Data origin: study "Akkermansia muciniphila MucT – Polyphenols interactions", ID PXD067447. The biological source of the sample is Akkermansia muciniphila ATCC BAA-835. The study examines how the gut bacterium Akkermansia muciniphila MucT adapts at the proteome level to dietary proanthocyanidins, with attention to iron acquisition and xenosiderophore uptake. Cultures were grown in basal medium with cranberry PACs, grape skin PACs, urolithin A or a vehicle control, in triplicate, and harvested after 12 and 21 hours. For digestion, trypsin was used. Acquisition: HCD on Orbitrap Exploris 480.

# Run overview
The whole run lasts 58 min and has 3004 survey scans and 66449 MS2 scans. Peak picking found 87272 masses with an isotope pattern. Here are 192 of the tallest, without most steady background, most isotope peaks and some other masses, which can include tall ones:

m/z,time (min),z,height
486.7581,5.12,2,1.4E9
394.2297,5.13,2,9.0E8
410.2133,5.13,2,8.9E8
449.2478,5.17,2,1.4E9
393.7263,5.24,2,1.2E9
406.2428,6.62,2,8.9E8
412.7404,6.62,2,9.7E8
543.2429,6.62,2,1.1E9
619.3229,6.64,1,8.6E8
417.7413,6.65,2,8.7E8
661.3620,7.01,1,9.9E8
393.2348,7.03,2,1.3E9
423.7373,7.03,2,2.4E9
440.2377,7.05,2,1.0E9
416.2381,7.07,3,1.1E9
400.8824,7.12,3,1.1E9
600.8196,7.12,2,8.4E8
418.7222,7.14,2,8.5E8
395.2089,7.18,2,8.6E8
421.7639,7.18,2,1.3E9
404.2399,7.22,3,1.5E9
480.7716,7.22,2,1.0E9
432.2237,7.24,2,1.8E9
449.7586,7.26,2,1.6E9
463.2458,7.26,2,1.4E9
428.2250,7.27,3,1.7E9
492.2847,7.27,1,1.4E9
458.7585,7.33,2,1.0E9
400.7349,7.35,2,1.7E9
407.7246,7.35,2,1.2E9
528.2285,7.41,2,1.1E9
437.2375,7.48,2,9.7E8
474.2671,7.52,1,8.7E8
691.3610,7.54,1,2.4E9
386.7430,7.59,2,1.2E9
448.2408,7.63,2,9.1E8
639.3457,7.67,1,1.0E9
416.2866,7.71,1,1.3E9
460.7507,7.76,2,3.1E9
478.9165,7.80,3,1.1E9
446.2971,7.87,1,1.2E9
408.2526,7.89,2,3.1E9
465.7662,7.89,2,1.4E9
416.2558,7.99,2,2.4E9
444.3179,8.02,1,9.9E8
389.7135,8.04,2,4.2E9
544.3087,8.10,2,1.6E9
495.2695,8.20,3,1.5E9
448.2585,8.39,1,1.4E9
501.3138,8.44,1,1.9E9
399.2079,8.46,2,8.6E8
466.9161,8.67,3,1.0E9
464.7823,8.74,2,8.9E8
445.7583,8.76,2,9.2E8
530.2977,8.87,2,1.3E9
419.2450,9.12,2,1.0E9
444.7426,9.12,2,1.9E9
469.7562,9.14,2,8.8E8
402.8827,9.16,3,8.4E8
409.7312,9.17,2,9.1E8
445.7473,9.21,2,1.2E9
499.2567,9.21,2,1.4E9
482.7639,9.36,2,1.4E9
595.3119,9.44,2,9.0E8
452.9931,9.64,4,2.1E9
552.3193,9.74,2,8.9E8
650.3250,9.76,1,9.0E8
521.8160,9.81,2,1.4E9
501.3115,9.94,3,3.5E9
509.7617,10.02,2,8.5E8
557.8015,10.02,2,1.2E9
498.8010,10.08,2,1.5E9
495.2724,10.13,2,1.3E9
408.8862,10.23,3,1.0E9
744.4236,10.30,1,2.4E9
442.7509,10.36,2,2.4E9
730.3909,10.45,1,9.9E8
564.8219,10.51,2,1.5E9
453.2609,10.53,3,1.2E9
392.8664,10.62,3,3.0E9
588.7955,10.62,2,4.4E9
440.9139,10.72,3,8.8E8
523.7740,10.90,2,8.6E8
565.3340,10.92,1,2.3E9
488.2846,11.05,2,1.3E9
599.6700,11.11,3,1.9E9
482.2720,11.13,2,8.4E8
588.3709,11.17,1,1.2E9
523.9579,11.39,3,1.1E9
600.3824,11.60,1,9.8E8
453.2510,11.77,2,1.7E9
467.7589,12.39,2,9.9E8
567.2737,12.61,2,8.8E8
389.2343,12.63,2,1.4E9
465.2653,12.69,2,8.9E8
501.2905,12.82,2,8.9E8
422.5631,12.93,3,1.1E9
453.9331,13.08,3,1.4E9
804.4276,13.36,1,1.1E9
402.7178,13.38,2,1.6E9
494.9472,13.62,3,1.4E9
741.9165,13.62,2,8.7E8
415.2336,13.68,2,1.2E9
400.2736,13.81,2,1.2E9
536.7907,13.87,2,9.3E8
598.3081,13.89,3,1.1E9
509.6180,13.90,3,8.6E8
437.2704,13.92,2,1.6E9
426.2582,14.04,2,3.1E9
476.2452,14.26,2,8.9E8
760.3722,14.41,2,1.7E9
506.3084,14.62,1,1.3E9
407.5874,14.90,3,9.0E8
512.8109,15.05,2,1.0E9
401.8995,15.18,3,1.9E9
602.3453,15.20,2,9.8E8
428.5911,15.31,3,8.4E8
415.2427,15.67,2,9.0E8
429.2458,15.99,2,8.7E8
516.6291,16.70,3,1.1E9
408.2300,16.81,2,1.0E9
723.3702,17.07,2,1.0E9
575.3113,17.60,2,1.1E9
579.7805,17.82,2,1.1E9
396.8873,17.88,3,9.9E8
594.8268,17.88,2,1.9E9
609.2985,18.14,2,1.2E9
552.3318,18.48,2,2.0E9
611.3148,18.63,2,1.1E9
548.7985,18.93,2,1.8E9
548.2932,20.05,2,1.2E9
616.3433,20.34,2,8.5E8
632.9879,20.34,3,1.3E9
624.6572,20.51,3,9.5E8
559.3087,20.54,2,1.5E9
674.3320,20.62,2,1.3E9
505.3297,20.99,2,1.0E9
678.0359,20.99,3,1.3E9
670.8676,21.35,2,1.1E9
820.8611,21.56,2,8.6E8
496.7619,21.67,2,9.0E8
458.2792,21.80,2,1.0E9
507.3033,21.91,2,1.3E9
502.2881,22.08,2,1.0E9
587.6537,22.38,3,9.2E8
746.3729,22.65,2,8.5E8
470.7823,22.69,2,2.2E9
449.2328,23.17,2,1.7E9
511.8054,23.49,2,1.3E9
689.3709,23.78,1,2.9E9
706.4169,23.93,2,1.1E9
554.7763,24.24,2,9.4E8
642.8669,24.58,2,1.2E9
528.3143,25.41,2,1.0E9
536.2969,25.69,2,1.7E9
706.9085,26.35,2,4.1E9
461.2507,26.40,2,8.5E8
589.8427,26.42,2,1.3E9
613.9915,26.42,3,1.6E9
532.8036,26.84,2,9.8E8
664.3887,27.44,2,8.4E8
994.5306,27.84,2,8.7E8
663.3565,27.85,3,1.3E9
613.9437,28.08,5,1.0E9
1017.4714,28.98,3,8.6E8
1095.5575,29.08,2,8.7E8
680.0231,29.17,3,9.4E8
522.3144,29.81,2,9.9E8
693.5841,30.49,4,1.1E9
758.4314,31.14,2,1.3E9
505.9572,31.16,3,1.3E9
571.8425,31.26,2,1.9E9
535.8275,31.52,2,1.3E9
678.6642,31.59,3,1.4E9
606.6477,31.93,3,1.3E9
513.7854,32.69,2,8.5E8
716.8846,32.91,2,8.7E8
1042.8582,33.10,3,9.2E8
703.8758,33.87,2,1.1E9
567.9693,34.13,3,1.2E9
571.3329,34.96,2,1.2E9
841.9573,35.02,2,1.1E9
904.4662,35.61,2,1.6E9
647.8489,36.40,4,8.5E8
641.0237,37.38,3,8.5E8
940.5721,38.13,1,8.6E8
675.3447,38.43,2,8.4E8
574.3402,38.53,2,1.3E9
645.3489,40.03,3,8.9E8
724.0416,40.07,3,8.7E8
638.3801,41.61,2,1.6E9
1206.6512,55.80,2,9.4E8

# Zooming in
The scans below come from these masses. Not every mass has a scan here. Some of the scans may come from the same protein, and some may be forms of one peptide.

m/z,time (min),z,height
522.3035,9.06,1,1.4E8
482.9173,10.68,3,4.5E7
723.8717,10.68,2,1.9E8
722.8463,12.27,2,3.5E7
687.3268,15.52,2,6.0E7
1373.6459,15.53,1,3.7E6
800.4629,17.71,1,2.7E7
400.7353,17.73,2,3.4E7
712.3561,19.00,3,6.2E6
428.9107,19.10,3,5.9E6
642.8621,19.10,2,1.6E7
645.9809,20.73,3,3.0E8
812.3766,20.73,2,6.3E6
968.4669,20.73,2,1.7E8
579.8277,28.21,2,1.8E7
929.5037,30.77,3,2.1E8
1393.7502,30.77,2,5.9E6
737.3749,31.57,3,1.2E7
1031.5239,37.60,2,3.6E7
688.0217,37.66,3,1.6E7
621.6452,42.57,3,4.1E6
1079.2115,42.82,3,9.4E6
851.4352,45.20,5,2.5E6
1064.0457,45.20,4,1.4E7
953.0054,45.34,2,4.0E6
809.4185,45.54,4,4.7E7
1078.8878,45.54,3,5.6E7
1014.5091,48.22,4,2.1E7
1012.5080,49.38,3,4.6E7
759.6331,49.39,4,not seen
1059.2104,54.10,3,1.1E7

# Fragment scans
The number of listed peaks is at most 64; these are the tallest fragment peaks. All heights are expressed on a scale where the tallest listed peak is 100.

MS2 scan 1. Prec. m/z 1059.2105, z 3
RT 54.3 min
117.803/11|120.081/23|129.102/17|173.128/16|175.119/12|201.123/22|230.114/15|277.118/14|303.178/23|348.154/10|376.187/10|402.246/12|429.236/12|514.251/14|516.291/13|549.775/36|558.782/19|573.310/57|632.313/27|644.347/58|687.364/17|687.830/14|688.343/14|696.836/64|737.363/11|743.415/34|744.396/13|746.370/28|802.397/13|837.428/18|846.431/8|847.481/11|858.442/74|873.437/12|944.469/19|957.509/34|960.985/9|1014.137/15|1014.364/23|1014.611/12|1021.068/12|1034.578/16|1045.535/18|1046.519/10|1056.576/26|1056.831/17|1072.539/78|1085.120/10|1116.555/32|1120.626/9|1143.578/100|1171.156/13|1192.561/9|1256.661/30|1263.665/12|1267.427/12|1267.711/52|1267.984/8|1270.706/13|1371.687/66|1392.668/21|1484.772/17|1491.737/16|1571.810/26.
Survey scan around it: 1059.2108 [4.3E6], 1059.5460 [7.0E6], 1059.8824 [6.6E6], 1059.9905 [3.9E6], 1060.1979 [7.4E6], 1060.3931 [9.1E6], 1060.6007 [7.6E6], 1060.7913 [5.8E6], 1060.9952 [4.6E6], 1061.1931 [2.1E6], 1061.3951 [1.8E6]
Plausible peptides: {"TVSDKGVDAATAFEVLSIDIADVDVAGNVGAR": "very high"}
Protein: Flotillin-like protein FloA (floA, B2UQ16)
Peaks accounted for: 120.08 imm(F); 173.13 a2; 175.12 y1; 201.12 b2; 277.12 internal FE; 303.18 y3; 348.15 internal AFE; 376.19 internal FEV; 402.25 y4; 429.24 internal EVLS; 514.25 b5-NH3; 516.29 y5; 549.78 b12-H2O++; 558.78 b12++; 573.31 y6; 632.31 b13++; 644.35 y7; 687.36 b7; 687.83 b14-H2O++; 696.84 b14++; 737.36 b15-H2O++; 743.42 y8; 746.37 b15++; 802.40 b8; 837.43 b17-H2O++; 846.43 b17++; 858.44 y9; 873.44 b9; 944.47 b10; 957.51 y10; 1072.54 y11; 1116.56 b12; 1143.58 y12; 1256.66 y13; 1371.69 y14; 1392.67 b14; 1484.77 y15; 1491.74 b15; 1571.81 y16

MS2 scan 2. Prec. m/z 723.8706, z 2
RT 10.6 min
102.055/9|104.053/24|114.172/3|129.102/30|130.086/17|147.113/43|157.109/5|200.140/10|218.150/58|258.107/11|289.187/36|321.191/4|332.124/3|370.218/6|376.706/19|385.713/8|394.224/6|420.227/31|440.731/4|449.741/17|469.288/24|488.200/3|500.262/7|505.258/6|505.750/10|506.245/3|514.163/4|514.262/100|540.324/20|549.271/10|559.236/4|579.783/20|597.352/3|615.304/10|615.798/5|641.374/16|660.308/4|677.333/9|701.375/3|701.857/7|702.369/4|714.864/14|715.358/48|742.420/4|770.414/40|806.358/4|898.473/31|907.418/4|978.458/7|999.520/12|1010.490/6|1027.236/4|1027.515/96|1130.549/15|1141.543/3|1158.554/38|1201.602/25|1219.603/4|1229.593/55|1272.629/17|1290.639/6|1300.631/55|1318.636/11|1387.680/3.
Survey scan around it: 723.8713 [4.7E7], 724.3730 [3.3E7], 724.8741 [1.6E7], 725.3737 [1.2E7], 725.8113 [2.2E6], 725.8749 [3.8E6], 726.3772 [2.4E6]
Plausible peptides: {"RAAAVATEQEMAAK": "very high"}
Protein: Flotillin-like protein FloA (floA, B2UQ16)
Peaks accounted for: 102.06 imm(E); 104.05 imm(M); 129.10 y1-H2O; 130.09 y1-NH3; 147.11 y1; 200.14 y2-H2O; 218.15 y2; 258.11 internal EQ; 289.19 y3; 321.19 b7++; 370.22 b4; 376.71 b8-H2O++; 385.71 b8++; 420.23 y4; 440.73 b9-H2O++; 449.74 b9++; 469.29 b5; 488.20 internal TEQE; 505.26 b10-H2O++; 505.75 b10-NH3++; 514.26 b10++; 540.32 b6; 549.27 y5; 579.78 b11++; 615.30 b12++; 641.37 b7; 660.31 y6-NH3; 677.33 y6; 714.86 prec-H2O++; 715.36 prec-NH3++; 742.42 a8; 770.41 b8; 898.47 b9; 907.42 y8; 978.46 y9; 999.52 a10; 1010.49 b10-NH3; 1027.52 b10; 1130.55 y11-H2O; 1158.55 b11; 1201.60 a12; 1219.60 y12; 1229.59 b12; 1272.63 y13-H2O; 1290.64 y13; 1300.63 b13

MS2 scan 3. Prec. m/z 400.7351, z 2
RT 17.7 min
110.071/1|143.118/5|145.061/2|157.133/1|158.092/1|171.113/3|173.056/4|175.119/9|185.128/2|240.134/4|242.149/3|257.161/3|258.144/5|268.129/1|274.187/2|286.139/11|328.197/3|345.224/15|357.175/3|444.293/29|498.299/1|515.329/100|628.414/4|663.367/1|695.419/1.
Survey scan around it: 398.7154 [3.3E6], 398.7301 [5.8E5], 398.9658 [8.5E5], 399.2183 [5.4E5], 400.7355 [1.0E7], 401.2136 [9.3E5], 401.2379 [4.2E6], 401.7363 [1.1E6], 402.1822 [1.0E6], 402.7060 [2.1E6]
Plausible peptides: {"DGIAVAVR": "very high"}
Protein: Flotillin-like protein FloA (floA, B2UQ16)
Peaks accounted for: 143.12 internal GI-CO; 145.06 a2; 157.13 internal IA-CO; 158.09 y1-NH3; 171.11 internal GI; 173.06 b2; 175.12 y1; 185.13 internal IA; 242.15 internal GIA; 257.16 y2-NH3; 258.14 a3; 268.13 b3-H2O; 274.19 y2; 286.14 b3; 328.20 y3-NH3; 345.22 y3; 357.18 b4; 444.29 y4; 498.30 y5-NH3; 515.33 y5; 628.41 y6

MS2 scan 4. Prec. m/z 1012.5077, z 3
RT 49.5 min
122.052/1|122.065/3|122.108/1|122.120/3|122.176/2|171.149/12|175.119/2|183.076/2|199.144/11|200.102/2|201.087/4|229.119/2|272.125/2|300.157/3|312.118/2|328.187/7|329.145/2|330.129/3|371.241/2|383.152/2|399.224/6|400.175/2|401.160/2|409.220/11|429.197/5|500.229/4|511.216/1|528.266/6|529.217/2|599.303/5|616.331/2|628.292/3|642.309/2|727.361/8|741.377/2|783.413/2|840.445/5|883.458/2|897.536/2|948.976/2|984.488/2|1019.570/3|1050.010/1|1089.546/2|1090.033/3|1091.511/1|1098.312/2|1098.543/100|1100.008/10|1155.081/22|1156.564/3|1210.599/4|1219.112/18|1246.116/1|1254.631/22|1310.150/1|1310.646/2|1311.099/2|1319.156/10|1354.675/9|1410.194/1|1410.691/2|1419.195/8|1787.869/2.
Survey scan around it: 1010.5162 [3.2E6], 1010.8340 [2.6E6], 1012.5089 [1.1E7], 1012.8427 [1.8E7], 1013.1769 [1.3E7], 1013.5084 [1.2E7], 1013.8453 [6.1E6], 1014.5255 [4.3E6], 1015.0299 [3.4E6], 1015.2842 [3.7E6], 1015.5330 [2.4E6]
Plausible peptides: {"VVEAEAQIPMAMAEAFRNGNLGVLDYAR": "very high"}
Protein: Flotillin-like protein FloA (floA, B2UQ16)
Peaks accounted for: 171.15 a2; 175.12 y1; 183.08 internal EA-H2O; 199.14 b2; 200.10 internal AQ; 201.09 internal EA; 229.12 internal VE; 272.13 internal AEA; 300.16 internal VEA; 312.12 internal EAE-H2O; 328.19 b3; 329.15 internal EAQ; 330.13 internal EAE; 399.22 b4; 409.22 y3; 429.20 internal VEAE; 528.27 b5; 599.30 b6; 727.36 b7; 783.41 y14++; 840.45 b8; 883.46 y16++; 948.98 y17++; 984.49 y18++; 1050.01 y19++; 1089.55 y20-H2O++; 1090.03 y20-NH3++; 1098.54 y20++; 1155.08 y21++; 1210.60 y22-NH3++; 1219.11 y22++; 1246.12 y23-NH3++; 1254.63 y23++; 1310.15 y24-H2O++; 1310.65 y24-NH3++; 1319.16 y24++; 1354.68 y25++; 1410.19 y26-H2O++; 1410.69 y26-NH3++; 1419.20 y26++

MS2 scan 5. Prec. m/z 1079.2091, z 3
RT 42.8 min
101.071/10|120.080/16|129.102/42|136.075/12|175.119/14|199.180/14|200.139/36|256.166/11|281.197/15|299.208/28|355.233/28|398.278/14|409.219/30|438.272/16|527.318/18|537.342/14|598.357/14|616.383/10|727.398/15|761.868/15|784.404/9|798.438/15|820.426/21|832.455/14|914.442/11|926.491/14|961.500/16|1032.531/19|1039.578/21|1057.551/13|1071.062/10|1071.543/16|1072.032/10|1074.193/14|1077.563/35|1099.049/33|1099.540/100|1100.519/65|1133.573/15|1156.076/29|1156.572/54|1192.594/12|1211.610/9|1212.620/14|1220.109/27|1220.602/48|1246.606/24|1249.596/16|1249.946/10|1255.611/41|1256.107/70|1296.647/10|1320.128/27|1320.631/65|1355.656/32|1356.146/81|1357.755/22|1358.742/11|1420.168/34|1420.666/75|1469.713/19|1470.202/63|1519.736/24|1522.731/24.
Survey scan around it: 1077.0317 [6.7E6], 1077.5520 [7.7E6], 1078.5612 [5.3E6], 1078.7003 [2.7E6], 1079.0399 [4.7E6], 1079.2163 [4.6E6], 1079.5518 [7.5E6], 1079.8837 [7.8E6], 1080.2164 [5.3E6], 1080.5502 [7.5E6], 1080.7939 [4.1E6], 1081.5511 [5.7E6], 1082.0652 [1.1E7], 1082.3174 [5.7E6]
Plausible peptides: {"AKVVEAEAQIPMAMAEAFRN[Deamidated]GNLGVLDYAR": "high"}
Protein: Flotillin-like protein FloA (floA, B2UQ16)
Peaks accounted for: 101.07 imm(Q); 120.08 imm(F); 136.08 imm(Y); 175.12 y1; 200.14 b2; 281.20 b3-H2O; 299.21 b3; 398.28 b4; 409.22 y3; 527.32 b5; 598.36 b6; 727.40 b7; 798.44 b8; 926.49 b9; 1039.58 b10; 1077.56 y10; 1099.54 b21-H2O++; 1156.57 b22-H2O++; 1192.59 y11; 1246.61 y23-NH3++

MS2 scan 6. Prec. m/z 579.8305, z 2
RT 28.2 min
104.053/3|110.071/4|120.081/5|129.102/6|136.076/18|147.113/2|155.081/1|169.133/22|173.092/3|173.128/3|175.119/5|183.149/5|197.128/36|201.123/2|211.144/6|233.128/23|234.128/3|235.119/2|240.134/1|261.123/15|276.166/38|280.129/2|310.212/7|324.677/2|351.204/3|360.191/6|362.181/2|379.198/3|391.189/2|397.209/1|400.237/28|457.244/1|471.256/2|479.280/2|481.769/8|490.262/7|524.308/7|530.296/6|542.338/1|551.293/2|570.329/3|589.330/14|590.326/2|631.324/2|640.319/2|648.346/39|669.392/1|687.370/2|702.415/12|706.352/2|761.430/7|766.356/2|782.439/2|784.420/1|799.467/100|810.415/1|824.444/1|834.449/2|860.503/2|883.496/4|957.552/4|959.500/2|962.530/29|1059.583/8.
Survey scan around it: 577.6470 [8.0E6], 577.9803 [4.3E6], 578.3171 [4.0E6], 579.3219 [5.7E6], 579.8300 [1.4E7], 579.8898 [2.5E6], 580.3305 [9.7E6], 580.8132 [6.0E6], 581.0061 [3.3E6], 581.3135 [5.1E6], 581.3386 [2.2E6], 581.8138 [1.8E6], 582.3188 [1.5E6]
Plausible peptides: {"VPYPLVVDTR": "very high"}
Protein: Flotillin-like protein FloA (floA, B2UQ16)
Peaks accounted for: 136.08 imm(Y); 169.13 a2; 175.12 y1; 183.15 internal PL-CO; 197.13 b2; 211.14 internal PL; 233.13 internal PY-CO; 261.12 internal PY; 276.17 y2; 310.21 internal PLV; 360.19 b3; 391.19 y3; 400.24 y7++; 457.24 b4; 481.77 y8++; 490.26 y4; 524.31 internal PLVVD; 530.30 y9++; 570.33 b5; 589.33 y5; 669.39 b6; 702.42 y6; 782.44 y7-NH3; 799.47 y7; 883.50 b8; 962.53 y8; 1059.58 y9
Further peaks fit a co-eluting peptide: EAPVIPFGTAR [z=2] - 397.21 b4; 551.29 y5; 648.35 y6; 761.43 y7; 860.50 y8; 957.55 y9

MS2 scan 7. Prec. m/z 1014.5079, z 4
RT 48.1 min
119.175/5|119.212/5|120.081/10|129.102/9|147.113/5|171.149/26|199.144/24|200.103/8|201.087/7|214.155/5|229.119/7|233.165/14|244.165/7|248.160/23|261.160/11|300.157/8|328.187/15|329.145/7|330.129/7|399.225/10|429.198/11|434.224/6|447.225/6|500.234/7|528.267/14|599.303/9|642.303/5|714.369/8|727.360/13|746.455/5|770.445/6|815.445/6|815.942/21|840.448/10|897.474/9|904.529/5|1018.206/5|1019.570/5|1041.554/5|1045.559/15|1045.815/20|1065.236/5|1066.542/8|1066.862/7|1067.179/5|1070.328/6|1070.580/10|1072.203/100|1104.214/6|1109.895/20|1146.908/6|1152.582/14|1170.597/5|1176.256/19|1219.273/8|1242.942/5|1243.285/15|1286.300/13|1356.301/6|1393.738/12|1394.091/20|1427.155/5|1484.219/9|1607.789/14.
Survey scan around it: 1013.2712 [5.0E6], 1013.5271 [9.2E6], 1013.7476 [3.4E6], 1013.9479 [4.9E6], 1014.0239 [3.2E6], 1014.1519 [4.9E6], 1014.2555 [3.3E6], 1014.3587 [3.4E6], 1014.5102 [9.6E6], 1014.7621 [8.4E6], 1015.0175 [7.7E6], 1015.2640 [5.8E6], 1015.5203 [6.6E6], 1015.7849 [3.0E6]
Plausible peptides: {"VVEAEAQIPMAMAEAFRNGNLGVLDYARYQNVVADTK as its M+1 isotope": "low", "VVEAEAQIPMAMAEAFRN[Deamidated]GNLGVLDYARYQNVVADTK": "very low"}
A deamidated peptide is hard to tell from a heavier isotope of the unmodified one.
Protein: Flotillin-like protein FloA (floA, B2UQ16), if the peptide is right
Peaks accounted for (first sequence): 120.08 imm(F); 129.10 y1-H2O; 147.11 y1; 171.15 a2; 199.14 b2; 200.10 internal AQ; 201.09 internal EA; 229.12 internal VE; 248.16 y2; 300.16 internal VEA; 328.19 b3; 329.15 internal EAQ; 330.13 internal EAE; 399.23 b4; 429.20 internal VEAE; 434.22 y4; 528.27 b5; 599.30 b6; 714.37 y12++; 727.36 b7; 840.45 b8; 1072.20 y29+++; 1109.90 y30+++; 1152.58 y31+++; 1176.26 y32+++; 1219.27 y33+++; 1242.94 y34+++; 1243.29 y34+++ M+1; 1607.79 y29++

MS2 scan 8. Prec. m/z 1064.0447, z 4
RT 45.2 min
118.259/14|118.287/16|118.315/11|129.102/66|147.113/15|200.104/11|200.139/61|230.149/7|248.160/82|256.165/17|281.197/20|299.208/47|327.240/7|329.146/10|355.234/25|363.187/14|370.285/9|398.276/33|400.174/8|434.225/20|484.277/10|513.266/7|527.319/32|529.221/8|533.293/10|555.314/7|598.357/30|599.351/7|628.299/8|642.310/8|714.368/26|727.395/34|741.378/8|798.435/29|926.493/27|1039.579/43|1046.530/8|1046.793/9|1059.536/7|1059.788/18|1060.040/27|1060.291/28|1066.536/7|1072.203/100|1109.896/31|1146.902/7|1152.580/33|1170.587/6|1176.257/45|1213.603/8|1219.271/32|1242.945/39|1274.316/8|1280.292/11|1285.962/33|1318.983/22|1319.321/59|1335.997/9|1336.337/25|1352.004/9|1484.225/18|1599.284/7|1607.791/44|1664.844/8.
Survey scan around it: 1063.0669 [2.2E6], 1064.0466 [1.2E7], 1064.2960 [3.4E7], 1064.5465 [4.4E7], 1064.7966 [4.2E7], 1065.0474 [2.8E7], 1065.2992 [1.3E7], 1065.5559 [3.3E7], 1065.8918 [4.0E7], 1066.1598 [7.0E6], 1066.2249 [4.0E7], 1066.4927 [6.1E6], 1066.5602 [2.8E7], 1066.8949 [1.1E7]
Relative to scan 5, the neutral mass is about 1017.54 Da heavier. The peaks in common include that scan's b3, b4, b5, b6, b7, b8, b9 and b10.
Plausible peptides: {"AKVVEAEAQIPMAMAEAFRNGNLGVLDYARYQNVVADTK": "high"}
Protein: Flotillin-like protein FloA (floA, B2UQ16)
Peaks accounted for: 129.10 y1-H2O; 147.11 y1; 200.10 internal AQ; 200.14 b2; 230.15 y2-H2O; 248.16 y2; 281.20 b3-H2O; 299.21 b3; 327.24 internal KVV; 329.15 internal EAQ; 363.19 y3; 398.28 b4; 434.23 y4; 527.32 b5; 533.29 y5; 598.36 b6; 714.37 y12++; 727.40 b7; 798.44 b8; 926.49 b9; 1039.58 b10; 1059.54 prec-H2O++++; 1059.79 prec-NH3++++; 1060.04 prec-NH3++++ M+1; 1060.29 prec-NH3++++ M+2; 1072.20 y29+++; 1109.90 y30+++; 1152.58 y31+++; 1176.26 y32+++; 1219.27 y33+++; 1242.95 y34+++; 1285.96 y35+++; 1318.98 y36+++; 1319.32 y36+++ M+1; 1336.00 b37+++; 1336.34 b37+++ M+1; 1352.00 y37+++; 1599.28 y29-NH3++; 1607.79 y29++

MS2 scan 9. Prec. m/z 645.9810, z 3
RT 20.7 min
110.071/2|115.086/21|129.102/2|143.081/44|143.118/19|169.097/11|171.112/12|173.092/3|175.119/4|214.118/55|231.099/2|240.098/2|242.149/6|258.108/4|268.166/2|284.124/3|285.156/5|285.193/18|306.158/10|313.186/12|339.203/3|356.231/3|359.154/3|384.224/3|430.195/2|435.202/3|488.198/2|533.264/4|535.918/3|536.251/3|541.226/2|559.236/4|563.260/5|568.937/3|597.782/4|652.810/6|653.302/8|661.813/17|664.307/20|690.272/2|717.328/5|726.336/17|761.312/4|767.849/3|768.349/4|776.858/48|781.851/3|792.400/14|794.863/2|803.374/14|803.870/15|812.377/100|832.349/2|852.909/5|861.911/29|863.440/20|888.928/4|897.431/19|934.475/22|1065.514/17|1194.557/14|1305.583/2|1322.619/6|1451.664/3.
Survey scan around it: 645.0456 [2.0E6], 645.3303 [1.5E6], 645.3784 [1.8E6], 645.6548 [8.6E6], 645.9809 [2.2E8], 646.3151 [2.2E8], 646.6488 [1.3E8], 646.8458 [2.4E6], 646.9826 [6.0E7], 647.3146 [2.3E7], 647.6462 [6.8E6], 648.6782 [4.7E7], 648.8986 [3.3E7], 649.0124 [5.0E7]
Plausible peptides: {"AAAVATEQEMAAKTQEMR": "very high"}
Protein: Flotillin-like protein FloA (floA, B2UQ16)
Peaks accounted for: 115.09 a2; 143.08 b2; 143.12 internal AV-CO; 171.11 internal AV; 173.09 internal AT; 175.12 y1; 214.12 b3; 231.10 internal TE; 240.10 internal EQ-H2O; 242.15 internal AAV; 258.11 internal EQ; 285.19 a4; 306.16 y2; 313.19 b4; 356.23 a5; 359.15 internal TEQ; 384.22 b5; 430.20 internal ATEQ; 435.20 y3; 488.20 internal TEQE; 533.26 y9++; 563.26 y4; 597.78 y10++; 652.81 y11-H2O++; 653.30 y11-NH3++; 661.81 y11++; 664.31 y5; 717.33 y12-H2O++; 726.34 y12++; 767.85 y13-H2O++; 768.35 y13-NH3++; 776.86 y13++; 792.40 y6; 803.37 y14-H2O++; 803.87 y14-NH3++; 812.38 y14++; 852.91 y15-H2O++; 861.91 y15++; 863.44 y7; 897.43 y16++; 934.48 y8; 1065.51 y9; 1194.56 y10; 1305.58 y11-NH3; 1322.62 y11; 1451.66 y12

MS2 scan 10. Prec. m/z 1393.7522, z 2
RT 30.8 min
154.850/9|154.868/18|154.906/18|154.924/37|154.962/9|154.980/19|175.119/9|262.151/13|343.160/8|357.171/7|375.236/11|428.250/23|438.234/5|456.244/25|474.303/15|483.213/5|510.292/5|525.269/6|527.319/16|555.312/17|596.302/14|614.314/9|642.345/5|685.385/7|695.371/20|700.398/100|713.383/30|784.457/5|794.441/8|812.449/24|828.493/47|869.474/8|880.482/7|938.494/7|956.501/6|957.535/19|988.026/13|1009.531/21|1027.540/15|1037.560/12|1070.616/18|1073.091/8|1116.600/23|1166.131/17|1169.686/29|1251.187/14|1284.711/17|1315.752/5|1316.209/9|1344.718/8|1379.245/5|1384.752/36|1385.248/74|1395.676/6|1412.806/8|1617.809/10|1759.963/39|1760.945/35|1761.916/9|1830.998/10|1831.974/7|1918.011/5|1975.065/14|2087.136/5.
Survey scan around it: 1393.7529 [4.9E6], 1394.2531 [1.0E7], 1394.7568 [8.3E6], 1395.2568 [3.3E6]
Plausible peptides: {"VGEGIVSAVGSAPSYKDVLEKPEVISR": "very high"}
Protein: Flotillin-like protein FloA (floA, B2UQ16)
Peaks accounted for: 175.12 y1; 262.15 y2; 343.16 b4; 375.24 y3; 428.25 a5; 438.23 b5-H2O; 456.24 b5; 474.30 y4; 527.32 a6; 555.31 b6; 642.35 b7; 685.39 a8; 695.37 b8-H2O; 700.40 y6; 713.38 b8; 784.46 a9; 794.44 b9-H2O; 812.45 b9; 828.49 y7; 869.47 b10; 880.48 y15++; 938.49 b11-H2O; 956.50 b11; 957.54 y8; 988.03 y18++; 1009.53 b12-H2O; 1027.54 b12; 1037.56 y19++; 1070.62 y9; 1073.09 y20++; 1116.60 y21++; 1166.13 y22++; 1169.69 y10; 1251.19 y24++; 1284.71 y11; 1384.75 prec-H2O++; 1385.25 prec-NH3++; 1412.81 y12; 1617.81 b17; 1759.96 y15; 1831.00 y16; 1918.01 y17; 1975.07 y18

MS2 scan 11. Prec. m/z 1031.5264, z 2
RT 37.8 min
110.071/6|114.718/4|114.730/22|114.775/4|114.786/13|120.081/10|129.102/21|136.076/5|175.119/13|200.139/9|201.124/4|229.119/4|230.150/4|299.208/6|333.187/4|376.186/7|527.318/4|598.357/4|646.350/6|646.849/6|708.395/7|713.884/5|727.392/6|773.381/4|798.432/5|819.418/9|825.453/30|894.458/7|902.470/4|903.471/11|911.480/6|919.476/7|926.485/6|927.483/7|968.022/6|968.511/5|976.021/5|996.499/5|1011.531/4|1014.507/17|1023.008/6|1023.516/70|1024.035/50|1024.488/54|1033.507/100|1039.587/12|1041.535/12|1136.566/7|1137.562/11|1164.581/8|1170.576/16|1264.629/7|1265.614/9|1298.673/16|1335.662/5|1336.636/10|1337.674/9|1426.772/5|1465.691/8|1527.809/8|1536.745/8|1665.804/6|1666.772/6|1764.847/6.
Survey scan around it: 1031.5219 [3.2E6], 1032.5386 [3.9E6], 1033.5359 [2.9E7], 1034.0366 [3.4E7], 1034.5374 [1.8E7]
Against scan 8, this peptide measures about 2191.11 Da lighter. The peaks in common include that scan's b2, b3, b5, b6, b7, b8, b9 and b10.
Plausible peptides: {"AKVVEAEAQIPMAMAEAFR": "high"}
Protein: Flotillin-like protein FloA (floA, B2UQ16)
Peaks accounted for: 120.08 imm(F); 175.12 y1; 200.14 b2; 299.21 b3; 527.32 b5; 598.36 b6; 727.39 b7; 798.43 b8; 926.49 b9; 927.48 b9 M+1; 1023.01 prec-NH3++; 1039.59 b10; 1136.57 y10; 1264.63 y11; 1335.66 y12

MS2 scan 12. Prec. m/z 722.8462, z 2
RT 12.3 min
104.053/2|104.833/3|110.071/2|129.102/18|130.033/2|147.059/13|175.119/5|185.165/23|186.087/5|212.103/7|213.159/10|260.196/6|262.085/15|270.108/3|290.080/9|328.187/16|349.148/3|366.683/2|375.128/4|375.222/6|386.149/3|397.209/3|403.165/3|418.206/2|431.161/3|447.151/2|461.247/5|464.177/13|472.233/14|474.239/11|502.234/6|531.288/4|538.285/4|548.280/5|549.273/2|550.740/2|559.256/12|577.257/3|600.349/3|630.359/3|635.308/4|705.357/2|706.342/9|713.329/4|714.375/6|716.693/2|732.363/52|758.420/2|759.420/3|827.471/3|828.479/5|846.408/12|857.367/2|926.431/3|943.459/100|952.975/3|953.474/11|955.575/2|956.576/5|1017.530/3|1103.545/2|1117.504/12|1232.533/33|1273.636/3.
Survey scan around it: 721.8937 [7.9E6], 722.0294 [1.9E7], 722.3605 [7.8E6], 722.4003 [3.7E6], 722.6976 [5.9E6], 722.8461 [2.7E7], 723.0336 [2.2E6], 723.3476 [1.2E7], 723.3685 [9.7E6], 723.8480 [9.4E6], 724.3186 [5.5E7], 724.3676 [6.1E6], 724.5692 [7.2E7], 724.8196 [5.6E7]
Plausible peptides: {"VIDC[Propionamide]PNPSSGQTR": "high"}
Protein: Flotillin-like protein FloA (floA, B2UQ16)
Peaks accounted for: 175.12 y1; 185.17 a2; 186.09 internal GQ; 212.10 internal PN; 213.16 b2; 262.09 internal DC[Propionamide]-CO; 290.08 internal DC[Propionamide]; 328.19 b3; 366.68 y7++; 386.15 internal C[Propionamide]PN; 403.17 internal IDC[Propionamide]; 461.25 y4; 472.23 y9++; 474.24 a4; 502.23 b4; 548.28 y5; 550.74 y10-NH3++; 559.26 y10++; 635.31 y6; 713.33 b6; 732.36 y7; 846.41 y8; 926.43 y9-NH3; 943.46 y9; 1117.50 y10; 1232.53 y11

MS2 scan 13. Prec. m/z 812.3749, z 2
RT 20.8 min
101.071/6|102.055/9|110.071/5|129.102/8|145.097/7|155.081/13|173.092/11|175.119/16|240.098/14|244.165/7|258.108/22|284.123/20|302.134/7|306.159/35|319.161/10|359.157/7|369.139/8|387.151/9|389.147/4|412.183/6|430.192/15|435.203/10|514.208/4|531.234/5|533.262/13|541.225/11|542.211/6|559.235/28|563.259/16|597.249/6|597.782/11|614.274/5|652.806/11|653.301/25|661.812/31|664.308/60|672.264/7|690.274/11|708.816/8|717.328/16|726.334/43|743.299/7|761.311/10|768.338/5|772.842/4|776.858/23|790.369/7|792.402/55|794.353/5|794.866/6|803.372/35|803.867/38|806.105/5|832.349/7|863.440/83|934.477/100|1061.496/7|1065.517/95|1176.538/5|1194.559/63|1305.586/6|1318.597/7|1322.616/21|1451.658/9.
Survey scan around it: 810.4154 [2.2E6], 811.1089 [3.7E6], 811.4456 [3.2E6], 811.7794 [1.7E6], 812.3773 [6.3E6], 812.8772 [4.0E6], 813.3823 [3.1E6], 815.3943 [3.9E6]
Relative to scan 9, this peptide measures about 312.19 Da lighter. The two peak together, so the shorter may have broken off the longer in the ion source. The peaks in common include that scan's y9++, y10, y10++, y11, y11++, y12, y12++ and y13++.
Plausible peptides: {"ATEQEMAAKTQEMR": "very high"}
Protein: Flotillin-like protein FloA (floA, B2UQ16)
Peaks accounted for: 101.07 imm(Q); 102.06 imm(E); 145.10 a2; 155.08 b2-H2O; 173.09 b2; 175.12 y1; 240.10 internal EQ-H2O; 258.11 internal EQ; 284.12 b3-H2O; 302.13 b3; 306.16 y2; 359.16 internal TEQ; 369.14 internal EQE-H2O; 387.15 internal EQE; 389.15 internal QEM; 412.18 b4-H2O; 430.19 b4; 435.20 y3; 533.26 y9++; 541.23 b5-H2O; 542.21 b5-NH3; 559.24 b5; 563.26 y4; 597.78 y10++; 652.81 y11-H2O++; 653.30 y11-NH3++; 661.81 y11++; 664.31 y5; 672.26 b6-H2O; 690.27 b6; 717.33 y12-H2O++; 726.33 y12++; 743.30 b7-H2O; 761.31 b7; 768.34 y13-NH3++; 776.86 y13++; 792.40 y6; 803.37 prec-H2O++; 803.87 prec-NH3++; 832.35 b8; 863.44 y7; 934.48 y8; 1061.50 b10; 1065.52 y9; 1176.54 y10-H2O; 1194.56 y10; 1305.59 y11-NH3; 1318.60 b12; 1322.62 y11; 1451.66 y12

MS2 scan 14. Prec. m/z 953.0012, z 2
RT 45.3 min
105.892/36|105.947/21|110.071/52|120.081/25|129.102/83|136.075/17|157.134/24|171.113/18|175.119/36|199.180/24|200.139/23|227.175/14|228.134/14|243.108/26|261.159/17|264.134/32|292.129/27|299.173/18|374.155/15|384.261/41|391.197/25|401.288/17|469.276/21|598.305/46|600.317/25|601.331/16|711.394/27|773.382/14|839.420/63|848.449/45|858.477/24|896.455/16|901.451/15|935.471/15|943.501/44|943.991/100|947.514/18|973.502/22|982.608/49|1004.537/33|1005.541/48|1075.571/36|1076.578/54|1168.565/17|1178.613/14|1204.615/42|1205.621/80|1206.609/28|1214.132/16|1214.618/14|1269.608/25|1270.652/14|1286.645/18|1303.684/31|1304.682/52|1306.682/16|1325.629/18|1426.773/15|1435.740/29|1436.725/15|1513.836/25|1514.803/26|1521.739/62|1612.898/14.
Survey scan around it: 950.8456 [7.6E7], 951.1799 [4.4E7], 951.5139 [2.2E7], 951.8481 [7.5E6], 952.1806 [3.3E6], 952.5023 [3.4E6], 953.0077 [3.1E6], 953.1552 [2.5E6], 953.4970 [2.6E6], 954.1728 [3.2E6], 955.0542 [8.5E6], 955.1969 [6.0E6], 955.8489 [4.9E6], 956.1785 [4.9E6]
Plausible peptides: {"LAKAPVSMSNMLGMWLR": "high"}
Protein: Flotillin-like protein FloA (floA, B2UQ16)
Peaks accounted for: 157.13 a2; 175.12 y1; 384.26 b4; 896.46 y16++; 943.99 prec-H2O++; 1325.63 y11; 1521.74 y13

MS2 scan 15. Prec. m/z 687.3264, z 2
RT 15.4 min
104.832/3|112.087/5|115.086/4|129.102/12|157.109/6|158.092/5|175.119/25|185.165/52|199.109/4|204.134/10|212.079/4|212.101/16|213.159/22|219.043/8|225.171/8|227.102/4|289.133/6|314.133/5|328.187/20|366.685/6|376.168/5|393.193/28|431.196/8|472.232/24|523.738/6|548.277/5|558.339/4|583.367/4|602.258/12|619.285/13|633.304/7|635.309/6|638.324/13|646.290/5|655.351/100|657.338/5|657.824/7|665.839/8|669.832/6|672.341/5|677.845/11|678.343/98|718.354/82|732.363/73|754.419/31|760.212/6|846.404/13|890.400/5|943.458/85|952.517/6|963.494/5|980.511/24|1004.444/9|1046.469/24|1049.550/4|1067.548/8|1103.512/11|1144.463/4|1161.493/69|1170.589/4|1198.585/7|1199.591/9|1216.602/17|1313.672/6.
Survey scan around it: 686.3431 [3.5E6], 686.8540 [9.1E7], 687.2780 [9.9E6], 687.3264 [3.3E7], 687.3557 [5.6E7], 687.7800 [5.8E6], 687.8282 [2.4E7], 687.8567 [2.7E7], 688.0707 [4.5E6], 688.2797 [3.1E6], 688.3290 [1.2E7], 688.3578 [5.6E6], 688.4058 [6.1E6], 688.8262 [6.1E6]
Against scan 12, the neutral mass is about 71.04 Da lighter. Shared peaks include scan 12's y1, y5, y6, y7, y7++, y8, y9 and y9++. Shifted by that mass, divided by the ion's charge: scan 12's b4 to 431.20, y10 to 1046.47, y10++ to 523.74, y11 to 1161.49.
Plausible peptides: {"VIDCPNPSSGQTR": "very high"}
Protein: Flotillin-like protein FloA (floA, B2UQ16)
Peaks accounted for: 112.09 imm(R-NH3); 157.11 y1-H2O; 158.09 y1-NH3; 175.12 y1; 185.17 a2; 212.10 internal PN; 213.16 b2; 219.04 internal DC; 328.19 b3; 366.69 y7++; 431.20 b4; 472.23 y9++; 523.74 y10++; 548.28 y5; 635.31 y6; 732.36 y7; 846.40 y8; 943.46 y9; 1046.47 y10; 1144.46 y11-NH3; 1161.49 y11
Further peaks fit a co-eluting peptide: RIVNGDVPESMR [z=2] - 393.19 y3; 619.29 y5; 655.35 b6; 718.35 y6; 754.42 b7; 890.40 y8; 980.51 b9; 1004.44 y9; 1067.55 b10; 1103.51 y10; 1198.59 b11; 1216.60 y11

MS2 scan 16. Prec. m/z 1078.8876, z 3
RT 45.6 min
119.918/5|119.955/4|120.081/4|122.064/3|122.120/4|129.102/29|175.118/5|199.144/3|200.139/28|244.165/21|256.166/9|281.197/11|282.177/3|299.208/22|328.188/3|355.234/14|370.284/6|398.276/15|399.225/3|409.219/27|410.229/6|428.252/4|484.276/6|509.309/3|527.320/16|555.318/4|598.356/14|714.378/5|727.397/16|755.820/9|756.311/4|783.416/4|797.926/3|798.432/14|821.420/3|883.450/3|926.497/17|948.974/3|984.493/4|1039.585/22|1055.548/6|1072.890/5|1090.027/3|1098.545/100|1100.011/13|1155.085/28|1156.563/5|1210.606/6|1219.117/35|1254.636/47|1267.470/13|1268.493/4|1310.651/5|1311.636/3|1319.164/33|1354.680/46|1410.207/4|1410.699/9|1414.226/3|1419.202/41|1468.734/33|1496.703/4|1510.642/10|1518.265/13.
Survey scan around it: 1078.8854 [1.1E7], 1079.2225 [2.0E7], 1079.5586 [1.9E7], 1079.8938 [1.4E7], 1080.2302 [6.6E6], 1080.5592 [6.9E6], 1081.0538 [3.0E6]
Against scan 5, this peptide measures about 0.96 Da lighter. Recurring here: scan 5's b5, b6, b7, b8, b9, b10, y1 and y3.
Plausible peptides: {"AKVVEAEAQIPMAMAEAFRNGNLGVLDYAR": "very high"}
Protein: Flotillin-like protein FloA (floA, B2UQ16)
Peaks accounted for: 120.08 imm(F); 175.12 y1; 199.14 internal VV; 200.14 b2; 281.20 b3-H2O; 282.18 b3-NH3; 299.21 b3; 328.19 internal VVE; 370.28 a4; 398.28 b4; 399.23 internal VVEA; 409.22 y3; 509.31 b5-H2O; 527.32 b5; 598.36 b6; 727.40 b7; 783.42 y14++; 798.43 b8; 883.45 y16++; 926.50 b9; 948.97 y17++; 984.49 y18++; 1039.59 b10; 1072.89 prec-H2O+++; 1090.03 y20-NH3++; 1098.55 y20++; 1155.09 y21++; 1156.56 b22-NH3++; 1210.61 y22-NH3++; 1219.12 y22++; 1254.64 y23++; 1310.65 y24-NH3++; 1319.16 y24++; 1354.68 y25++; 1410.21 y26-H2O++; 1410.70 y26-NH3++; 1419.20 y26++; 1468.73 y27++; 1518.27 y28++

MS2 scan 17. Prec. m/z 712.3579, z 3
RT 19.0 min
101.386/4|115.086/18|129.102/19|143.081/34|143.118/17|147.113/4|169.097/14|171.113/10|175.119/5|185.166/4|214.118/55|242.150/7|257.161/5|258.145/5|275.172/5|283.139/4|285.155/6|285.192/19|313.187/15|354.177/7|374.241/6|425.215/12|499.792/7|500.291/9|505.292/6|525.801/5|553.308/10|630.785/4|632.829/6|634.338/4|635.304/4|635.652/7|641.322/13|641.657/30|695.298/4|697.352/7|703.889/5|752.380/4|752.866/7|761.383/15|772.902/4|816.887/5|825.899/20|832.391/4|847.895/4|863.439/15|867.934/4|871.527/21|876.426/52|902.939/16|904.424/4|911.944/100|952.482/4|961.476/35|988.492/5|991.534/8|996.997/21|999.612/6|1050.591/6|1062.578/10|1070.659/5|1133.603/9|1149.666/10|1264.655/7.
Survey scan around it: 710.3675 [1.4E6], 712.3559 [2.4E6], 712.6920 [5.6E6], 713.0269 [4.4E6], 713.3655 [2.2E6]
Against scan 9, the neutral mass is about 199.13 Da heavier. Recurring here: that scan's b2, b3 and b4. Moved by the same mass: scan 9's y2 to 505.29 (y4 here), y3 to 634.34 (y5 here), y5 to 863.44 (y7 here), y6 to 991.53 (y8 here), y7 to 1062.58 (y9 here).
Plausible peptides: {"AAAVATEQEMAAKTQEMRAK": "very high"}
Protein: Flotillin-like protein FloA (floA, B2UQ16)
Peaks accounted for: 115.09 a2; 129.10 y1-H2O; 143.08 b2; 143.12 internal AV-CO; 147.11 y1; 171.11 internal AV; 214.12 b3; 242.15 internal AAV; 285.19 a4; 313.19 b4; 505.29 y4; 632.83 y11++; 634.34 y5; 641.32 y17+++; 641.66 y17+++ M+1; 697.35 y12++; 752.38 y13-H2O++; 752.87 y13-NH3++; 761.38 y13++; 816.89 y14-H2O++; 825.90 y14++; 863.44 y7; 876.43 y15++; 902.94 y16-H2O++; 911.94 y16++; 952.48 y17-H2O++; 961.48 y17++; 988.49 y18-NH3++; 991.53 y8; 997.00 y18++; 1062.58 y9; 1133.60 y10; 1264.66 y11

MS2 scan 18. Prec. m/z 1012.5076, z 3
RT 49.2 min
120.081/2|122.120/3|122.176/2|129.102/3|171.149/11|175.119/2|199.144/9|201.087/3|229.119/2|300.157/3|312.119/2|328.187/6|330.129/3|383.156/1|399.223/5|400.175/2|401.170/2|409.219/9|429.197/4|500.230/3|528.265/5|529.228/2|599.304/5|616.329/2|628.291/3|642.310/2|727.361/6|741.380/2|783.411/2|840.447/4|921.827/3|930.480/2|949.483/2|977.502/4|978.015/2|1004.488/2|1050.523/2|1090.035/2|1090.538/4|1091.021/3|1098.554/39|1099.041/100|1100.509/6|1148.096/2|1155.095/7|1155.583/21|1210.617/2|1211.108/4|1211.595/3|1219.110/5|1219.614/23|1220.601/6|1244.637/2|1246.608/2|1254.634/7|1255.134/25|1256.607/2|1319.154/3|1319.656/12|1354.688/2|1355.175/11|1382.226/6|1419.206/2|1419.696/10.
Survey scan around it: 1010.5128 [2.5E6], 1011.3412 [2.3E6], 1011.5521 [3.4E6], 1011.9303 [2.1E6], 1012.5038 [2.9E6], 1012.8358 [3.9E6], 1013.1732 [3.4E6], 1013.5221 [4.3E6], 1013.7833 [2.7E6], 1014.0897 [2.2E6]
The same precursor as scan 4 and at about the same time. The peaks in common include scan 4's y14++, y20++, y21++, y22++, y23++, y24++, y25++ and y26++.
Plausible peptides: {"VVEAEAQIPMAMAEAFRNGNLGVLDYAR": "high"}
Protein: Flotillin-like protein FloA (floA, B2UQ16)
Peaks accounted for: 120.08 imm(F); 171.15 a2; 175.12 y1; 199.14 b2; 300.16 internal VEA; 312.12 internal EAE-H2O; 328.19 b3; 330.13 internal EAE; 399.22 b4; 401.17 internal EAEA; 409.22 y3; 429.20 internal VEAE; 528.27 b5; 599.30 b6; 727.36 b7; 783.41 y14++; 840.45 b8; 1050.52 b10-H2O; 1090.04 y20-NH3++; 1090.54 y20-NH3++ M+1; 1098.55 y20++; 1155.10 y21++; 1210.62 y22-NH3++; 1211.11 y22-NH3++ M+1; 1219.11 y22++; 1254.63 y23++; 1319.15 y24++; 1354.69 y25++; 1419.21 y26++

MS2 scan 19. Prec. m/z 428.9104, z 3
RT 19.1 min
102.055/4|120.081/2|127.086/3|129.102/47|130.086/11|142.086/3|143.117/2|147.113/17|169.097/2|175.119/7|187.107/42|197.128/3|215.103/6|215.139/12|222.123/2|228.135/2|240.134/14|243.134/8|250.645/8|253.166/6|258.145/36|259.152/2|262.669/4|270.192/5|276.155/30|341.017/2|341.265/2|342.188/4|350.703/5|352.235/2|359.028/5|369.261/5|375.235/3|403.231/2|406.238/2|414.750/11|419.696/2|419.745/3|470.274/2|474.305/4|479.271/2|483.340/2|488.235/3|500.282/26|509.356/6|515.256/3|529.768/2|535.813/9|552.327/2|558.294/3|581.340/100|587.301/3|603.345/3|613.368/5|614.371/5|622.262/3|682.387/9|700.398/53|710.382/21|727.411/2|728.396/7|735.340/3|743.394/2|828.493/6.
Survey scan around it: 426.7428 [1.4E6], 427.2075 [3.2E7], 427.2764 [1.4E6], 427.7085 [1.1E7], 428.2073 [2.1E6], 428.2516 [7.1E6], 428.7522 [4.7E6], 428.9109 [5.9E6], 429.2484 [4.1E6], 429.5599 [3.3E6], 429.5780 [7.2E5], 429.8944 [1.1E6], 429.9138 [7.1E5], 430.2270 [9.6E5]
Against scan 10, this peptide measures about 1501.78 Da lighter. The peaks in common include that scan's y1, y3, y4, y6 and y7.
Plausible peptides: {"DVLEKPEVISR": "very high"}
Protein: Flotillin-like protein FloA (floA, B2UQ16)
Peaks accounted for: 102.06 imm(E); 175.12 y1; 187.11 a2; 215.10 b2; 342.19 y6-NH3++; 350.70 y6++; 375.24 y3; 406.24 y7-NH3++; 414.75 y7++; 474.31 y4; 479.27 y8++; 535.81 y9++; 603.35 y5; 700.40 y6; 828.49 y7

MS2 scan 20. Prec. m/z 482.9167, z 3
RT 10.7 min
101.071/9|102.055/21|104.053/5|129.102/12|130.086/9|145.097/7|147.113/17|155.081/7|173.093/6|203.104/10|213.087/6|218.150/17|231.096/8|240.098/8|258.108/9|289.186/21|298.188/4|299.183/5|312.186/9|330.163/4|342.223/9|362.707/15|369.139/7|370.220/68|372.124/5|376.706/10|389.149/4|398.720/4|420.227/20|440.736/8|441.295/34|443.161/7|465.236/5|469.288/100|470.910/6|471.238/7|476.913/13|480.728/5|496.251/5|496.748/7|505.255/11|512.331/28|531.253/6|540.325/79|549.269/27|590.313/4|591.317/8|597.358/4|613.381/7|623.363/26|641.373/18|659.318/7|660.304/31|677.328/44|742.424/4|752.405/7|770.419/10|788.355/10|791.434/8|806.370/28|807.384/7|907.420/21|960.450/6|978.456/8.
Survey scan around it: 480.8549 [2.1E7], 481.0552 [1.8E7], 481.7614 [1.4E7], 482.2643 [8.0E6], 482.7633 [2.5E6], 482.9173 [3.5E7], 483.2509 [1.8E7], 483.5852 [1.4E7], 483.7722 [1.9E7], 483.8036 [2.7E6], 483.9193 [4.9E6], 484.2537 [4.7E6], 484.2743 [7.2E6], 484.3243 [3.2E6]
Same neutral mass as scan 2, in a different charge state and at about the same time. The peaks in common include that scan's y1, y2, y3, y4, y5, y6, y8 and y9.
Plausible peptides: {"RAAAVATEQEMAAK": "very high"}
Protein: Flotillin-like protein FloA (floA, B2UQ16)
Peaks accounted for: 101.07 imm(Q); 102.06 imm(E); 104.05 imm(M); 129.10 y1-H2O; 130.09 y1-NH3; 145.10 y3++; 147.11 y1; 155.08 internal AT-H2O; 173.09 internal AT; 203.10 internal TE-CO; 213.09 internal TE-H2O; 218.15 y2; 231.10 internal TE; 240.10 internal EQ-H2O; 258.11 internal EQ; 289.19 y3; 299.18 b3; 312.19 b7-H2O++; 330.16 y6-H2O++; 342.22 a4; 370.22 b4; 376.71 b8-H2O++; 389.15 internal QEM; 420.23 y4; 440.74 b9-H2O++; 441.30 a5; 469.29 b5; 476.91 prec-H2O+++; 480.73 y9-H2O++; 505.26 b10-H2O++; 512.33 a6; 540.33 b6; 549.27 y5; 613.38 a7; 623.36 b7-H2O; 641.37 b7; 659.32 y6-H2O; 660.30 y6-NH3; 677.33 y6; 742.42 a8; 752.41 b8-H2O; 770.42 b8; 788.36 y7-H2O; 806.37 y7; 907.42 y8; 960.45 y9-H2O; 978.46 y9

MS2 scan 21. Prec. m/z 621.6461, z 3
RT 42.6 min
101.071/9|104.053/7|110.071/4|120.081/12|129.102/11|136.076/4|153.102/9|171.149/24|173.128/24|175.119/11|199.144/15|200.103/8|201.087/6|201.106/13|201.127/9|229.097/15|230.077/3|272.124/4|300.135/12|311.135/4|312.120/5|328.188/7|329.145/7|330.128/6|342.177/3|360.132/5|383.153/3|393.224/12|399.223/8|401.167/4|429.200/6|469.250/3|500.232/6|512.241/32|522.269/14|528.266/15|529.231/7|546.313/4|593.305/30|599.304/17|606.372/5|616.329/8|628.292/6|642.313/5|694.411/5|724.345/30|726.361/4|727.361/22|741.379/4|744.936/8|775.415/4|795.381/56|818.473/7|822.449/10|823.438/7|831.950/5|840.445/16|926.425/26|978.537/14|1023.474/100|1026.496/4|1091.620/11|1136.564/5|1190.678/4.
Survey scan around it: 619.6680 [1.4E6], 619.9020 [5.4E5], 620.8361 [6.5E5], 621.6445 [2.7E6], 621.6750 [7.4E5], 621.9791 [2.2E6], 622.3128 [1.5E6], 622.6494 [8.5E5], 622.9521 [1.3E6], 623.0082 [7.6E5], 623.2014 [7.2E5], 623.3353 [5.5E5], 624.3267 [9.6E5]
Relative to scan 11, this peptide measures about 199.12 Da lighter. The peaks in common include scan 11's y1 and y10. Shifted by that mass: scan 11's b5 to 328.19 (b3 here), b7 to 528.27 (b5 here), b8 to 599.30 (b6 here), b9 to 727.36 (b7 here), b10 to 840.45 (b8 here).
Plausible peptides: {"VVEAEAQIPMAMAEAFR": "very high"}
Protein: Flotillin-like protein FloA (floA, B2UQ16)
Peaks accounted for: 101.07 imm(Q); 104.05 imm(M); 120.08 imm(F); 171.15 a2; 175.12 y1; 199.14 b2; 200.10 internal AQ; 201.09 internal EA; 272.12 internal AEA; 311.14 internal EAQ-H2O; 312.12 internal EAE-H2O; 328.19 b3; 329.15 internal EAQ; 330.13 internal EAE; 393.22 y3; 399.22 b4; 401.17 internal EAEA; 429.20 internal VEAE; 512.24 y9++; 522.27 y4; 528.27 b5; 593.31 y5; 599.30 b6; 724.35 y6; 727.36 b7; 795.38 y7; 840.45 b8; 926.43 y8; 1023.47 y9; 1136.56 y10

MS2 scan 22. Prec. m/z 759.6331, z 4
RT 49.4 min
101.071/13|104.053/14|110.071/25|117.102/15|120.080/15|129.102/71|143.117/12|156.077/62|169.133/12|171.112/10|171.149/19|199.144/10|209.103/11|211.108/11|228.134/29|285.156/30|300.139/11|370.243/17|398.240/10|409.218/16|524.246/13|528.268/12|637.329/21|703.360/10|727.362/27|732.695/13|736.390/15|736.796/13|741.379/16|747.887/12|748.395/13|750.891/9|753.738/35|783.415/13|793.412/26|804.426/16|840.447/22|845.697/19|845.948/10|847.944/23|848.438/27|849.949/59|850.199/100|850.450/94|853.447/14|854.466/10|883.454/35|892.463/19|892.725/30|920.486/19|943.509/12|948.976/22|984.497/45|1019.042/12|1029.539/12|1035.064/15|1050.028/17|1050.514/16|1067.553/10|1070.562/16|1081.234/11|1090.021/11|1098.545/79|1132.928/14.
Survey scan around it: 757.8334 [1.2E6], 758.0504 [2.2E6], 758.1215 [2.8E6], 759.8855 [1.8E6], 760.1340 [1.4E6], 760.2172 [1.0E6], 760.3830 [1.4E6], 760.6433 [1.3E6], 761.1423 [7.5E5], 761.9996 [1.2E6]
Same neutral mass as scan 4, at another charge and at about the same time. Shared peaks include scan 4's b8, y3, y14++, y16++, y17++, y18++, y19++ and y20++.
Plausible peptides: {"VVEAEAQIPMAMAEAFRNGNLGVLDYAR": "very high"}
Protein: Flotillin-like protein FloA (floA, B2UQ16)
Peaks accounted for: 101.07 imm(Q); 104.05 imm(M); 120.08 imm(F); 171.15 a2; 199.14 b2; 285.16 internal GNL; 300.14 internal PMA; 409.22 y3; 524.25 y4; 528.27 b5; 637.33 y5; 727.36 b7; 732.70 y20+++; 736.39 y6; 747.89 y13++; 748.40 y13++ M+1; 783.42 y14++; 793.41 y7; 840.45 b8; 847.94 y15++; 848.44 y15++ M+1; 883.45 y16++; 920.49 b9-NH3; 948.98 y17++; 984.50 y18++; 1050.03 y19++; 1050.51 b10-H2O; 1090.02 y20-NH3++; 1098.55 y20++

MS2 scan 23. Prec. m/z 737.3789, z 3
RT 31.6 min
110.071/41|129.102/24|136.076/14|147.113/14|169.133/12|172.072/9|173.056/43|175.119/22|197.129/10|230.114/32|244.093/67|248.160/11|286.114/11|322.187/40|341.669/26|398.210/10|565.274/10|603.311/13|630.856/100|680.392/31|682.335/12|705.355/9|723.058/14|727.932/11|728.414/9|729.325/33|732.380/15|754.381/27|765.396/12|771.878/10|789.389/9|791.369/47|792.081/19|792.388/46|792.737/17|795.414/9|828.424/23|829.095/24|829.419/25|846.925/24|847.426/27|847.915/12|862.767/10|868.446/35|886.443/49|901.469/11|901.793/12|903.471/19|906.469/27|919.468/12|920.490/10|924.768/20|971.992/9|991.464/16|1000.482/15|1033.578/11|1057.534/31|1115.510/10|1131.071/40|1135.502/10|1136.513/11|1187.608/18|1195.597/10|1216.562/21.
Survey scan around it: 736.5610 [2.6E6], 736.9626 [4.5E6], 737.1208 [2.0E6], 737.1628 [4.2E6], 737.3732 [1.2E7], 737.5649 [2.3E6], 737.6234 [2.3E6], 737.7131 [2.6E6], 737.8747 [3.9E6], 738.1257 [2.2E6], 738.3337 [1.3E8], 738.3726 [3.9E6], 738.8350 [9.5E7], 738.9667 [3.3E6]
Plausible peptides: {"NGNLGVLDYARYQNVVADTK": "high"}
Protein: Flotillin-like protein FloA (floA, B2UQ16)
Peaks accounted for: 129.10 y1-H2O; 136.08 imm(Y); 147.11 y1; 172.07 b2; 248.16 y2; 286.11 b3; 705.36 y12-H2O++; 771.88 y13++; 828.42 y14++; 906.47 y16++; 1000.48 b10-NH3
Further peaks fit a co-eluting peptide: IPVYAHNIPDDQIYRPSAWGLHGTADPEGADFR [z=5] - 175.12 y1; 322.19 y2; 565.27 y5; 791.37 y7; 795.41 b7; 1135.50 y11

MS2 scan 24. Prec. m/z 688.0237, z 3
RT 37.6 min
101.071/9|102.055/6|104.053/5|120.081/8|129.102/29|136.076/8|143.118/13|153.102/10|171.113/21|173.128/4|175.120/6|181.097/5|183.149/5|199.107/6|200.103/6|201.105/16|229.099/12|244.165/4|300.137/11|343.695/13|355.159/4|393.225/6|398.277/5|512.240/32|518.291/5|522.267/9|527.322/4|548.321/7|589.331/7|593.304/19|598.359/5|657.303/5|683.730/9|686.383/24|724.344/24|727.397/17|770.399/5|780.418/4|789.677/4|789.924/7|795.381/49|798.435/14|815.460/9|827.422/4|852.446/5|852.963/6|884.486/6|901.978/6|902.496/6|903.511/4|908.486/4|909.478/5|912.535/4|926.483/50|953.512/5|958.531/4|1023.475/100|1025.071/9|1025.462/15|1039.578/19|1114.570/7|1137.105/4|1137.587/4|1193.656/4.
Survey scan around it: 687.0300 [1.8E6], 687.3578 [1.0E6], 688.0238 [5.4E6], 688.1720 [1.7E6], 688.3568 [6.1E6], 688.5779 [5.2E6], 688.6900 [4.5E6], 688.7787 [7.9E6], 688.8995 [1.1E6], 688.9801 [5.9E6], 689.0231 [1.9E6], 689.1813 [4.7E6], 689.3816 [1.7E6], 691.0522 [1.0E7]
Same neutral mass as scan 11, at another charge and at about the same time. Shared peaks include scan 11's b5, b6, b7, b8, b10 and y1.
Plausible peptides: {"AKVVEAEAQIPMAMAEAFR": "very high"}
Protein: Flotillin-like protein FloA (floA, B2UQ16)
Peaks accounted for: 101.07 imm(Q); 102.06 imm(E); 104.05 imm(M); 120.08 imm(F); 175.12 y1; 200.10 internal AQ; 201.11 internal PM-CO; 229.10 internal PM; 300.14 internal PMA; 393.23 y3; 398.28 b4; 512.24 y9++; 522.27 y4; 527.32 b5; 593.30 y5; 598.36 b6; 724.34 y6; 727.40 b7; 780.42 b8-H2O; 795.38 y7; 798.44 b8; 908.49 b9-H2O; 1023.48 y9; 1039.58 b10
Further peaks fit a co-eluting peptide: AVIPTVTEEILDGGKIVASTTTKGEEIPAGEKGK [z=5] - 171.11 b2; 518.29 y5; 589.33 y6; 686.38 y7; 1114.57 y11

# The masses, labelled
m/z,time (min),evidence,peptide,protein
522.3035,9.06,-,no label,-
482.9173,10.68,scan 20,RAAAVATEQEMAAK,floA
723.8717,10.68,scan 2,RAAAVATEQEMAAK,floA
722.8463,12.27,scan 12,VIDC[Propionamide]PNPSSGQTR,floA
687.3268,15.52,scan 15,VIDCPNPSSGQTR,floA
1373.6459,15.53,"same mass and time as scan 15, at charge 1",VIDCPNPSSGQTR,floA
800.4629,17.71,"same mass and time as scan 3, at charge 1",DGIAVAVR,floA
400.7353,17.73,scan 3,DGIAVAVR,floA
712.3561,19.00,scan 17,AAAVATEQEMAAKTQEMRAK,floA
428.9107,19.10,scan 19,DVLEKPEVISR,floA
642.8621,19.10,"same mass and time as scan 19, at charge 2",DVLEKPEVISR,floA
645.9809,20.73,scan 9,AAAVATEQEMAAKTQEMR,floA
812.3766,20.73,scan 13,ATEQEMAAKTQEMR,floA
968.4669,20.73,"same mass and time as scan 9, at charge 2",AAAVATEQEMAAKTQEMR,floA
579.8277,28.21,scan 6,VPYPLVVDTR,floA
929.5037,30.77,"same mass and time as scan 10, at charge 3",VGEGIVSAVGSAPSYKDVLEKPEVISR,floA
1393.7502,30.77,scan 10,VGEGIVSAVGSAPSYKDVLEKPEVISR,floA
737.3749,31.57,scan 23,NGNLGVLDYARYQNVVADTK,floA
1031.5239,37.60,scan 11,AKVVEAEAQIPMAMAEAFR,floA
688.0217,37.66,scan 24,AKVVEAEAQIPMAMAEAFR,floA
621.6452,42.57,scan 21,VVEAEAQIPMAMAEAFR,floA
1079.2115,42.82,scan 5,AKVVEAEAQIPMAMAEAFRN[Deamidated]GNLGVLDYAR,floA
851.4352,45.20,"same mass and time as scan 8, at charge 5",AKVVEAEAQIPMAMAEAFRNGNLGVLDYARYQNVVADTK,floA
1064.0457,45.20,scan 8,AKVVEAEAQIPMAMAEAFRNGNLGVLDYARYQNVVADTK,floA
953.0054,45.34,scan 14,LAKAPVSMSNMLGMWLR,floA
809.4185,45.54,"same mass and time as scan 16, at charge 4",AKVVEAEAQIPMAMAEAFRNGNLGVLDYAR,floA
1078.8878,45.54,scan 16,AKVVEAEAQIPMAMAEAFRNGNLGVLDYAR,floA
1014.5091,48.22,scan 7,VVEAEAQIPMAMAEAFRNGNLGVLDYARYQNVVADTK as its M+1 isotope (uncertain),"floA, if the peptide is right"
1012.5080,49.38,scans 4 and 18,VVEAEAQIPMAMAEAFRNGNLGVLDYAR,floA
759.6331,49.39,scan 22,VVEAEAQIPMAMAEAFRNGNLGVLDYAR,floA
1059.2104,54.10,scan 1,TVSDKGVDAATAFEVLSIDIADVDVAGNVGAR,floA

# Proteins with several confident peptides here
- Scans 1, 2, 3, 4, 5, 6, 8, 9, 10, 11, 12, 13, 14, 15, 16, 17, 18, 19, 20, 21, 22, 23 and 24: 17 peptides of Flotillin-like protein FloA (floA, B2UQ16). These scans cover residues 46-62, 64-73, 146-158, 165-172, 197-255 and 276-333 of its 349 residues. Scan 7 may belong here too.